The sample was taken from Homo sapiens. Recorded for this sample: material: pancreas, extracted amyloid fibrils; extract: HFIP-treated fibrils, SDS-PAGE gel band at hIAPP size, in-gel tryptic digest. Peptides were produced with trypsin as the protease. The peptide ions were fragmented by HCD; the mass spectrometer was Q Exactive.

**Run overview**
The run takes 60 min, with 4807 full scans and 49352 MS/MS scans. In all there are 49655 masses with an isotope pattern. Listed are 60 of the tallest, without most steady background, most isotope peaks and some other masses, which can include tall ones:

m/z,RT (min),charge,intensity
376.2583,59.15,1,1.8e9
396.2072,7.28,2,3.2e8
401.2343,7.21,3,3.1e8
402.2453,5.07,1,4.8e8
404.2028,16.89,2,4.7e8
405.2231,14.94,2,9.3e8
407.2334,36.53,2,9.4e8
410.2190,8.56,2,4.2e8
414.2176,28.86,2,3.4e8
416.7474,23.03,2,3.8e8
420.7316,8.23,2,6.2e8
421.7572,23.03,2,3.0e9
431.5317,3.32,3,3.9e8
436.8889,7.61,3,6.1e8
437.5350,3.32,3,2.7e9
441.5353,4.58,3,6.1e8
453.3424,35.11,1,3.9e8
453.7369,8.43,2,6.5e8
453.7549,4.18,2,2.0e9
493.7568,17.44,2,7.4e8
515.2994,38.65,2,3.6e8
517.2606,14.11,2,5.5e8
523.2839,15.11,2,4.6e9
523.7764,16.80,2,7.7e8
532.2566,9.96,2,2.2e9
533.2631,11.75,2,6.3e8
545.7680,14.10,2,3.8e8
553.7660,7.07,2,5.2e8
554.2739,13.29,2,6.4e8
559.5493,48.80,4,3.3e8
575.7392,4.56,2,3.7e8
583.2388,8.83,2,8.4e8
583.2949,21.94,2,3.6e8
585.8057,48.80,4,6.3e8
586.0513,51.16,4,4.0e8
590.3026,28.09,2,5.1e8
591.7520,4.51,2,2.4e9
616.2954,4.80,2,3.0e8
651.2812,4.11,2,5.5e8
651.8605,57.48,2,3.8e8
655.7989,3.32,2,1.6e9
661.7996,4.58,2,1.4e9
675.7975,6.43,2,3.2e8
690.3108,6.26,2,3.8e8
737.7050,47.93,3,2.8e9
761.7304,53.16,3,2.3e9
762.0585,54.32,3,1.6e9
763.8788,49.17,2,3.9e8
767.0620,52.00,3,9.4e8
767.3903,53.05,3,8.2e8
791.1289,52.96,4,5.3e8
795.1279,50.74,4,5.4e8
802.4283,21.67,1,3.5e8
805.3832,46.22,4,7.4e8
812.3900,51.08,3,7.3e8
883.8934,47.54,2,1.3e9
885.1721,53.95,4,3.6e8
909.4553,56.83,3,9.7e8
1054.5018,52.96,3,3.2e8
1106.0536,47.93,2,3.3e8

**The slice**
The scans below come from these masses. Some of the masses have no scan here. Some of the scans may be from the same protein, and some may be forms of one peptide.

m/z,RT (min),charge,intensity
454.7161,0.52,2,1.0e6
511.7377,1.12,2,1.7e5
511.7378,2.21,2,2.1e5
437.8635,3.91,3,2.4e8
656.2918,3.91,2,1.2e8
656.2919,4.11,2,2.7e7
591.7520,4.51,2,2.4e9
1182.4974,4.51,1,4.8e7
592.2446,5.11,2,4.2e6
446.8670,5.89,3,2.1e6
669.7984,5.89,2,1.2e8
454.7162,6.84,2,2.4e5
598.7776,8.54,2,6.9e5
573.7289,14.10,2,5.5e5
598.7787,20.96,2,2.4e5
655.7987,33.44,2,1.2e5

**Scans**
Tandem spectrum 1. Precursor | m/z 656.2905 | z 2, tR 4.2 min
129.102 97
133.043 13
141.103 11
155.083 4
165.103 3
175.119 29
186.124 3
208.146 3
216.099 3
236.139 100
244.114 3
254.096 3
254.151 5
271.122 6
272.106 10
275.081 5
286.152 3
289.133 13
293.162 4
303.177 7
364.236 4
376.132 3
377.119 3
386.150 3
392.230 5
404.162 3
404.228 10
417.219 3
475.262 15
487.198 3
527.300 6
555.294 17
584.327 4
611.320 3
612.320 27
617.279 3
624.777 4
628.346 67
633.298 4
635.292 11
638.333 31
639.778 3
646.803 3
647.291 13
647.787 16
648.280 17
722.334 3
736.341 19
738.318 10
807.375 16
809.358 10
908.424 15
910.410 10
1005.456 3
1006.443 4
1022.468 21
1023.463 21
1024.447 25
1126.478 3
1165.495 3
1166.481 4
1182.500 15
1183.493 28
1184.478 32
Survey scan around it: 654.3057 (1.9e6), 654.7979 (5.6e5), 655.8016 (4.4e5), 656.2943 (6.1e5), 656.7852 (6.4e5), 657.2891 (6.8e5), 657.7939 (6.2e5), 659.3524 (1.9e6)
Call: KC(cam)N(deam)TATC(cam)ATQR
Estimated confidence: very high, 98%
From: Islet amyloid polypeptide (IAPP, P10997)
Matched peaks: 175.119 y1; 1183.493 y10; 1023.463 y9; 736.341 y6; 647.787 p-H2O^2 isotope; 807.375 y7; 475.262 y4; 908.424 y8; 289.133 b2; 133.043 Imm-C(cam); 647.291 p-H2O^2; 635.292 y5; 272.106 b2-NH3; 404.228 y3; 303.177 y2; 271.122 b2-H2O; 404.162 b3; 487.198 b4-H2O; 617.279 y5-H2O; 286.152 y2-NH3; 386.150 b3-H2O

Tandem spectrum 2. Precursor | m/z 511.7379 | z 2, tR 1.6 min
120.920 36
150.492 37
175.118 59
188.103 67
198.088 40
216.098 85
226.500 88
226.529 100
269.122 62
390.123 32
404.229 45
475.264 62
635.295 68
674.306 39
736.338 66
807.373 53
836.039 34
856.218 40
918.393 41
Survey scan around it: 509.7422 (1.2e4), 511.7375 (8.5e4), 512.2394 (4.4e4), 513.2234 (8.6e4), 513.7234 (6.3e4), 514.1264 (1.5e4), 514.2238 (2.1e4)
Relative to scan 1, this peptide measures about 289.11 Da lighter. Recurring here: scan 1's y1, y3, y4, y5, y6 and y7.
Call: NTATC(cam)ATQR
Estimated confidence: very high, 99%
From: Islet amyloid polypeptide (IAPP, P10997)
Matched peaks: 216.098 b2; 635.295 y5; 188.103 a2; 736.338 y6; 269.122 b3-H2O; 475.264 y4; 175.118 y1; 807.373 y7; 404.229 y3; 198.088 b2-H2O

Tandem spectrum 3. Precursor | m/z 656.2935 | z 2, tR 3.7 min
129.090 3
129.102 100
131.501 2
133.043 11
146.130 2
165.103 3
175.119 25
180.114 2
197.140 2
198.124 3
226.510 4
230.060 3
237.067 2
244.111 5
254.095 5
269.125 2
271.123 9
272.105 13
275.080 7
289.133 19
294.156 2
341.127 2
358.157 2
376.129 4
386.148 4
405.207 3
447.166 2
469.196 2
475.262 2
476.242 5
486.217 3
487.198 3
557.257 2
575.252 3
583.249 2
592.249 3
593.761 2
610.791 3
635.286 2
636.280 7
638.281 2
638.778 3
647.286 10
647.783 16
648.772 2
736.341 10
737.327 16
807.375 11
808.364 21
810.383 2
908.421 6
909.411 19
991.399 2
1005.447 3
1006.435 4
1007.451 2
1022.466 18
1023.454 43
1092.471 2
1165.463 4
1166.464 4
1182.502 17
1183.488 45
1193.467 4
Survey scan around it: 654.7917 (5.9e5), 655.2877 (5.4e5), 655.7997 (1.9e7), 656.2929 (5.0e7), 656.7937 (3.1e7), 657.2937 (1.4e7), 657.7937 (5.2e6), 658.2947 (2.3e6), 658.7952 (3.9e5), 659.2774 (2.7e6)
Same precursor as scan 1. A modification may sit on another residue here, which would move the fragments between the two sites. The peaks in common include scan 1's b2, y1, y9 and y10.
Call: KC(cam)NTATC(cam)ATQ(deam)R
Estimated confidence: very high, 98%
From: Islet amyloid polypeptide (IAPP, P10997)
Matched peaks: 1183.488 y10; 1023.454 y9; 175.119 y1; 808.364 y7; 289.133 b2; 909.411 y8; 737.327 y6; 647.783 p-NH3^2; 272.105 b2-NH3; 133.043 Imm-C(cam); 647.286 p-H2O^2; 271.123 b2-H2O; 275.080 internal C(cam)N; 636.280 y5; 476.242 y4; 376.129 internal C(cam)NT; 1166.464 y10-NH3; 1006.435 y9-NH3; 1165.463 y10-H2O; 386.148 b3-NH3; 405.207 y3; 575.252 b5; 486.217 b4-H2O; 592.249 y10^2; 487.198 b4-NH3; 1005.447 y9-H2O; 447.166 internal C(cam)NTA; 557.257 b5-H2O; 991.399 b9-NH3; 583.249 y10-H2O^2

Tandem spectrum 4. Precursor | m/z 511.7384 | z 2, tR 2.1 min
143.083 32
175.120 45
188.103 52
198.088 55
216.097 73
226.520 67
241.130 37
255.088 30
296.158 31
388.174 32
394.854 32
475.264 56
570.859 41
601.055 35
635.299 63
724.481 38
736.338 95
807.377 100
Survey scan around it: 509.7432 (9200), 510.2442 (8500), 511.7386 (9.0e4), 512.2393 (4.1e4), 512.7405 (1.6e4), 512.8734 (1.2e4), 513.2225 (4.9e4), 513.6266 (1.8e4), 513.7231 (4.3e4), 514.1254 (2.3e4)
Same precursor as scan 2. The peaks in common include scan 2's b2, y1, y4, y5, y6 and y7.
Call: NTATC(cam)ATQR
Estimated confidence: very high, 99%
From: Islet amyloid polypeptide (IAPP, P10997)
Matched peaks: 807.377 y7; 736.338 y6; 216.097 b2; 635.299 y5; 475.264 y4; 198.088 b2-H2O; 188.103 a2; 175.120 y1

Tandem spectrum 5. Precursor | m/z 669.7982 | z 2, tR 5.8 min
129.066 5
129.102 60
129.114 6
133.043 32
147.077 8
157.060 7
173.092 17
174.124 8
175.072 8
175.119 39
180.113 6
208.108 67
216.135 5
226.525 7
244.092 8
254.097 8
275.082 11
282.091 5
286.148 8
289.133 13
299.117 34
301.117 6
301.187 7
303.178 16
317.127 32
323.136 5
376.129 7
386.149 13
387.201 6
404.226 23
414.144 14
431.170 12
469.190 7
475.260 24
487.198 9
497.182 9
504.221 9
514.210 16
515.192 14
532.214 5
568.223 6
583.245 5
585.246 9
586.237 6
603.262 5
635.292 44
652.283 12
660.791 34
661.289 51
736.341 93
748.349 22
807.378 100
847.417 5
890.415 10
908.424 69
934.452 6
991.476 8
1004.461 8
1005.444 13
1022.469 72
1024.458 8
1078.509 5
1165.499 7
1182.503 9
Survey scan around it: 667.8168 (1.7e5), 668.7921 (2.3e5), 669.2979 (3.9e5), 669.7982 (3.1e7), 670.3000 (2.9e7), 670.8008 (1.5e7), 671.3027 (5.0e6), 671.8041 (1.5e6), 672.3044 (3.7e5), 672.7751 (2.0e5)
Against scan 1, this peptide measures about 27.02 Da heavier. Recurring here: scan 1's y1, y2, y3, y4, y5, y6, y7 and y8. Shifted by that mass: scan 1's b3 to 431.170.
Call: (fo)-KC(cam)NTATC(cam)ATQR
Estimated confidence: high, 85%
From: Islet amyloid polypeptide (IAPP, P10997)
Matched peaks: 807.378 y7; 736.341 y6; 1022.469 y9; 908.424 y8; 129.102 a1; 661.289 p-NH3^2; 635.292 y5; 175.119 y1; 660.791 p-H2O^2; 299.117 b2-H2O; 317.127 b2; 133.043 Imm-C(cam); 475.260 y4; 404.226 y3; 173.092 internal TA; 514.210 b4-H2O; 303.178 y2; 414.144 b3-NH3; 515.192 b4-NH3; 289.133 a2; 1005.444 y9-NH3; 431.170 b3; 275.082 internal C(cam)N; 890.415 y8-H2O; 504.221 a4; 585.246 b5-H2O; 1182.503 y10; 1004.461 y9-H2O; 286.148 y2-NH3; 376.129 internal C(cam)NT; 387.201 y3-NH3; 129.114 Imm-R; 586.237 b5-NH3; 603.262 b5; 583.245 y10-NH3^2; 532.214 b4

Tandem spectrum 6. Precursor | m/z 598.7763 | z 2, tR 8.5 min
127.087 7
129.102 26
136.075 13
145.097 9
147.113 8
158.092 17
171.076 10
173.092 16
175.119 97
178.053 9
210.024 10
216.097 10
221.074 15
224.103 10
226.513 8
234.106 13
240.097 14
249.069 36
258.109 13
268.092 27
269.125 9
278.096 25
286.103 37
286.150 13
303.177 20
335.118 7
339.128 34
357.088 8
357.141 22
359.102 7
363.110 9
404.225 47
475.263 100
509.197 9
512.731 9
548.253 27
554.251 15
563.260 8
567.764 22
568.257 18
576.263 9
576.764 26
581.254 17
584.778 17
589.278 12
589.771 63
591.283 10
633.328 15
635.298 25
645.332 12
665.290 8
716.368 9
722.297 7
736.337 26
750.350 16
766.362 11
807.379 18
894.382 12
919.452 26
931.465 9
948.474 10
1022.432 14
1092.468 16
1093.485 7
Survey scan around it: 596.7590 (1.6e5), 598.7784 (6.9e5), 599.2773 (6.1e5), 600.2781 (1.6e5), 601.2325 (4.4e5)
Relative to scan 1, the neutral mass is about 115.03 Da lighter. Shared peaks include that scan's y1, y2, y3 and y4.
Call: KCNTATCATQR
Estimated confidence: very high, 98%
From: Islet amyloid polypeptide (IAPP, P10997)
Matched peaks: 475.263 y4; 175.119 y1; 589.771 p-H2O^2; 404.225 y3; 303.177 y2; 158.092 y1-NH3; 750.350 y7; 1022.432 b10; 286.150 y2-NH3; 894.382 b9; 722.297 b7

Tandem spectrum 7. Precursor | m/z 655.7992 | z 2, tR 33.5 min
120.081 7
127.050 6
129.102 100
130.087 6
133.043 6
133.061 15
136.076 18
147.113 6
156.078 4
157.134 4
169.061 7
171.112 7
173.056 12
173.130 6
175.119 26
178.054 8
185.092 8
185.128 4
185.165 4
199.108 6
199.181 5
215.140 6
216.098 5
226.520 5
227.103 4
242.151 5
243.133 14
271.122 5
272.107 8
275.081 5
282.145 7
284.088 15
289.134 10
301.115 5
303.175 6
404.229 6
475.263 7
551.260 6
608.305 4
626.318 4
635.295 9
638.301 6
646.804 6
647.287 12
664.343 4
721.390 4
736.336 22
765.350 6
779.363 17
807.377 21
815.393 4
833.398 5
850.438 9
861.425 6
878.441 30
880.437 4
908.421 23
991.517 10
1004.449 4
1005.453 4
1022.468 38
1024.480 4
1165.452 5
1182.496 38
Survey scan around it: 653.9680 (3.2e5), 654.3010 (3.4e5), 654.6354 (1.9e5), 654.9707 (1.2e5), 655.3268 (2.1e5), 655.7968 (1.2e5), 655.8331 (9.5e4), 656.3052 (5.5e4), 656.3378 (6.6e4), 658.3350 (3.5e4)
Relative to scan 6, the neutral mass is about 114.05 Da heavier. Recurring here: scan 6's y1, y2, y3 and y4.
Call: KC(cam)NTATC(cam)ATQR
Estimated confidence: very high, 99%
From: Islet amyloid polypeptide (IAPP, P10997)
Matched peaks: 1022.468 y9; 1182.496 y10; 175.119 y1; 908.421 y8; 736.336 y6; 807.377 y7; 647.287 p-NH3^2; 289.134 b2; 635.295 y5; 272.107 b2-NH3; 475.263 y4; 404.229 y3; 133.043 Imm-C(cam); 646.804 p-H2O^2; 303.175 y2; 1165.452 y10-NH3; 271.122 b2-H2O; 1005.453 y9-NH3; 1004.449 y9-H2O

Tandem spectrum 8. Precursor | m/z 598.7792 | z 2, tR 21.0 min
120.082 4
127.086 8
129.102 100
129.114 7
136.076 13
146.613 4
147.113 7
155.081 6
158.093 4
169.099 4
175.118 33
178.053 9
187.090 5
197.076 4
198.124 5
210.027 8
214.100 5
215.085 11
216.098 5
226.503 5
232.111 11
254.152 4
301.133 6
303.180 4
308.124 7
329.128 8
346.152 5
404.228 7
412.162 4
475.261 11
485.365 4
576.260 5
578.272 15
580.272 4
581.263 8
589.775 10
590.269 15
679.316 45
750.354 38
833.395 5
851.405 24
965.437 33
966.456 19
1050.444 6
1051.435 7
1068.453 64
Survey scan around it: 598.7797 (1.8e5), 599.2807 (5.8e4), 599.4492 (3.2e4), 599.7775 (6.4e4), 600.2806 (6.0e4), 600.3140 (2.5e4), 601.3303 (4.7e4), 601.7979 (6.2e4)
Same precursor as scan 6, but 12 min later. The peaks in common include that scan's y1, y2, y3, y4 and y7.
Call: KCNTATCATQR
Estimated confidence: very high, 99%
From: Islet amyloid polypeptide (IAPP, P10997)
Matched peaks: 1068.453 y10; 679.316 y6; 750.354 y7; 965.437 y9; 175.118 y1; 851.405 y8; 578.272 y5; 590.269 p-NH3^2; 232.111 b2; 215.085 b2-NH3; 475.261 y4; 589.775 p-H2O^2; 329.128 b3-NH3; 129.114 Imm-R; 404.228 y3; 1051.435 y10-NH3; 1050.444 y10-H2O; 214.100 b2-H2O; 216.098 internal NT; 833.395 y8-H2O; 346.152 b3; 303.180 y2; 158.093 y1-NH3

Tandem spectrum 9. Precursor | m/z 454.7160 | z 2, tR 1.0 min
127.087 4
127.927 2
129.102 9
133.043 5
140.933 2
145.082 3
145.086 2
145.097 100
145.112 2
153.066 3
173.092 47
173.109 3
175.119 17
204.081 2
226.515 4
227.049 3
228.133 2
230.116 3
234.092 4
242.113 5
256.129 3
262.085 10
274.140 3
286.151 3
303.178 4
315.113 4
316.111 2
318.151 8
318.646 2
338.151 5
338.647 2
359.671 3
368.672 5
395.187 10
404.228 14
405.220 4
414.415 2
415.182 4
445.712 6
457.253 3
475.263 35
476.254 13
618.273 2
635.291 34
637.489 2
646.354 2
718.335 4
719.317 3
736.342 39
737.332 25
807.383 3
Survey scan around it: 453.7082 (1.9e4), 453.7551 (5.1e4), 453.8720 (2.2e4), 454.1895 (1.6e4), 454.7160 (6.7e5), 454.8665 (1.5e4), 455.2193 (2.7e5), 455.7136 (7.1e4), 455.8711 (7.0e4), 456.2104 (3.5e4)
Compared with scan 2, this peptide measures about 114.04 Da lighter. Shared peaks include that scan's y1, y3, y4, y5, y6 and y7.
Call: TATC(cam)ATQR
Estimated confidence: very high, 99%
From: Islet amyloid polypeptide (IAPP, P10997)
Matched peaks: 145.097 a2; 173.092 b2; 736.342 y6; 475.263 y4; 635.291 y5; 175.119 y1; 404.228 y3; 262.085 internal TC(cam); 395.187 y7-H2O^2; 318.151 y5^2; 445.712 p-H2O^2; 368.672 y6^2; 133.043 Imm-C(cam); 303.178 y2; 234.092 internal TC(cam)-CO; 718.335 y6-H2O; 807.383 y7; 719.317 y6-NH3; 286.151 y2-NH3; 274.140 b3; 359.671 y6-H2O^2; 457.253 y4-H2O; 256.129 b3-H2O; 230.116 internal TQ; 618.273 y5-NH3

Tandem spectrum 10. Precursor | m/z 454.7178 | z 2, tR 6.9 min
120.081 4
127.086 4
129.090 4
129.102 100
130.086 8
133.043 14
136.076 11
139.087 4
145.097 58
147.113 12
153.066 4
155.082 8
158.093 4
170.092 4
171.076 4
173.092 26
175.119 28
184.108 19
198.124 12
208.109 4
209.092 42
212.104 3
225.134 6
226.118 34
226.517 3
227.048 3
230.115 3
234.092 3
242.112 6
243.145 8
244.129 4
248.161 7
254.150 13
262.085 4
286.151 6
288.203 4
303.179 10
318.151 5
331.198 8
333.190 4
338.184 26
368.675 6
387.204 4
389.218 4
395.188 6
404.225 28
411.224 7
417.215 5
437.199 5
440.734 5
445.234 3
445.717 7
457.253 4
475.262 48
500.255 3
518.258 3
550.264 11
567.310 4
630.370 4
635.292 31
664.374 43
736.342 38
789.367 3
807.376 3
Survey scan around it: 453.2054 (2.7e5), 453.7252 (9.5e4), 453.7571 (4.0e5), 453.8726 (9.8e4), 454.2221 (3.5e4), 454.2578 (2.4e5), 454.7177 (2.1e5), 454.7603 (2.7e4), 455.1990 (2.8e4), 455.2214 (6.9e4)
The same precursor as scan 9, but 6 min later. Shared peaks include scan 9's y2, y3, y4, y5, y5^2, y6, y6^2 and y7.
Call: TATC(cam)ATQR
Estimated confidence: very high, 99%
From: Islet amyloid polypeptide (IAPP, P10997)
Matched peaks: 145.097 a2; 475.262 y4; 736.342 y6; 635.292 y5; 175.119 y1; 404.225 y3; 173.092 b2; 133.043 Imm-C(cam); 303.179 y2; 155.082 b2-H2O; 445.717 p-H2O^2; 286.151 y2-NH3; 368.675 y6^2; 395.188 y7-H2O^2; 318.151 y5^2; 457.253 y4-H2O; 158.093 y1-NH3; 387.204 y3-NH3; 807.376 y7; 789.367 y7-H2O

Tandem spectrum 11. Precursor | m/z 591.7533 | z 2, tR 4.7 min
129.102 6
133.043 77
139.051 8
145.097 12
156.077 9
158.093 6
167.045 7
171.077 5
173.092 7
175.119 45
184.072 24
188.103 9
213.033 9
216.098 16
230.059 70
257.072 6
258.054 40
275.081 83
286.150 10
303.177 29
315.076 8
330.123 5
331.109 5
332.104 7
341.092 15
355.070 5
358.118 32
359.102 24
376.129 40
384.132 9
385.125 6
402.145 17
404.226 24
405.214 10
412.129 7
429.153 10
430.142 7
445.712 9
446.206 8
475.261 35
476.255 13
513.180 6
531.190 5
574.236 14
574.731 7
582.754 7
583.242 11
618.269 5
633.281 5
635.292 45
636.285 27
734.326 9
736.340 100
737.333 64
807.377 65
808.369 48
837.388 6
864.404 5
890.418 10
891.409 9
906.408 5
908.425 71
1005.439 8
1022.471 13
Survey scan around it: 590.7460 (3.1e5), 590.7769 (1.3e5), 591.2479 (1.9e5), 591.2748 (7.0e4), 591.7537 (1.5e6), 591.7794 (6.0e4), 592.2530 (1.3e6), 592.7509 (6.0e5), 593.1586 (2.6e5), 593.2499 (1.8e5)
Compared with scan 6, the neutral mass is about 14.05 Da lighter. Shared peaks include scan 6's y1, y2, y3 and y4.
Call: C(cam)NTATC(cam)ATQR
Estimated confidence: very high, 99%
From: Islet amyloid polypeptide (IAPP, P10997)
Matched peaks: 736.340 y6; 275.081 b2; 133.043 a1; 908.425 y8; 807.377 y7; 635.292 y5; 175.119 y1; 258.054 b2-NH3; 376.129 b3; 475.261 y4; 358.118 b3-H2O; 303.177 y2; 404.226 y3; 359.102 b3-NH3; 216.098 internal NT; 1022.471 y9; 145.097 internal TA-CO; 583.242 p-NH3^2; 286.150 y2-NH3; 890.418 y8-H2O; 429.153 b4-H2O; 445.712 y8-H2O^2; 188.103 internal NT-CO; 446.206 y8-NH3^2; 1005.439 y9-NH3; 582.754 p-H2O^2; 430.142 b4-NH3; 173.092 internal TA; 257.072 b2-H2O; 158.093 y1-NH3; 531.190 b5-NH3; 618.269 y5-NH3

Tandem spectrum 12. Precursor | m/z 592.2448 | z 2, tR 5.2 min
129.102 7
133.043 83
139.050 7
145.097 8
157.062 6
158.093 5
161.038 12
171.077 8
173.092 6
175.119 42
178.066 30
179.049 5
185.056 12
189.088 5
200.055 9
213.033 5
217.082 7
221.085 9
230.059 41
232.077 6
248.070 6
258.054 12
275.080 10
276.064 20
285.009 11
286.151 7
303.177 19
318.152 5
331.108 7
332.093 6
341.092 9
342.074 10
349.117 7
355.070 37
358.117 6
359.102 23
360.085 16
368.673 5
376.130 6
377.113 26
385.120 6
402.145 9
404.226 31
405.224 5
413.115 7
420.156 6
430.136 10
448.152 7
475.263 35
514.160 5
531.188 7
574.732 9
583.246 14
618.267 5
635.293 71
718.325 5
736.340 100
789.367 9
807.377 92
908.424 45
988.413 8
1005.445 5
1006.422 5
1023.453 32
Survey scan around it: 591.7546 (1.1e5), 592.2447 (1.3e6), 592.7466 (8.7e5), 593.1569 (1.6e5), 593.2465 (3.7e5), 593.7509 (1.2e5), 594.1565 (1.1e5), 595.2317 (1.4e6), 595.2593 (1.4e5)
Against scan 11, this peptide measures about 0.98 Da heavier. Shared peaks include scan 11's y1, y2, y3, y4, y5, y6, y7 and y8. Moved by the same mass: that scan's b2 to 276.064, b3 to 377.113, y9 to 1023.453.
Call: C(cam)N(deam)TATC(cam)ATQR
Estimated confidence: very high, 99%
From: Islet amyloid polypeptide (IAPP, P10997)
Matched peaks: 736.340 y6; 807.377 y7; 133.043 a1; 635.293 y5; 908.424 y8; 175.119 y1; 475.263 y4; 1023.453 y9; 404.226 y3; 377.113 b3; 359.102 b3-H2O; 276.064 b2; 303.177 y2; 360.085 b3-NH3; 583.246 p-H2O^2; 258.054 b2-H2O; 430.136 b4-H2O; 789.367 y7-H2O; 145.097 internal TA-CO; 217.082 internal N(deam)T; 448.152 b4; 286.151 y2-NH3; 531.188 b5-H2O; 349.117 a3; 173.092 internal TA; 232.077 internal C(cam)A; 248.070 a2; 420.156 a4; 158.093 y1-NH3; 368.673 y6^2; 1005.445 y9-H2O; 618.267 y5-NH3; 189.088 internal N(deam)T-CO; 1006.422 y9-NH3; 718.325 y6-H2O; 318.152 y5^2

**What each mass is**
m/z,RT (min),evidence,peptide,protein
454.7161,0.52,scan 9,TATC(cam)ATQR,IAPP
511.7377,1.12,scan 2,NTATC(cam)ATQR,IAPP
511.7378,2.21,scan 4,NTATC(cam)ATQR,IAPP
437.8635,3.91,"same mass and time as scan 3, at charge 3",KC(cam)NTATC(cam)ATQ(deam)R,IAPP
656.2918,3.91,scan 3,KC(cam)NTATC(cam)ATQ(deam)R,IAPP
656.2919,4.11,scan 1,KC(cam)N(deam)TATC(cam)ATQR,IAPP
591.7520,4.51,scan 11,C(cam)NTATC(cam)ATQR,IAPP
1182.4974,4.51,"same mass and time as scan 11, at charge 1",C(cam)NTATC(cam)ATQR,IAPP
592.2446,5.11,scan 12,C(cam)N(deam)TATC(cam)ATQR,IAPP
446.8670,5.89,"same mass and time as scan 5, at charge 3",(fo)-KC(cam)NTATC(cam)ATQR,IAPP
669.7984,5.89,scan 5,(fo)-KC(cam)NTATC(cam)ATQR,IAPP
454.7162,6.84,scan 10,TATC(cam)ATQR,IAPP
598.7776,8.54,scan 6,KCNTATCATQR,IAPP
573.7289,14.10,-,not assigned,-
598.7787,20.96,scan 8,KCNTATCATQR,IAPP
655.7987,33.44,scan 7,KC(cam)NTATC(cam)ATQR,IAPP

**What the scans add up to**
- Scans 1, 2, 3, 4, 5, 6, 7, 8, 9, 10, 11 and 12: 4 peptides of Islet amyloid polypeptide (IAPP, P10997). These scans cover residues 34-44 of its 89 residues.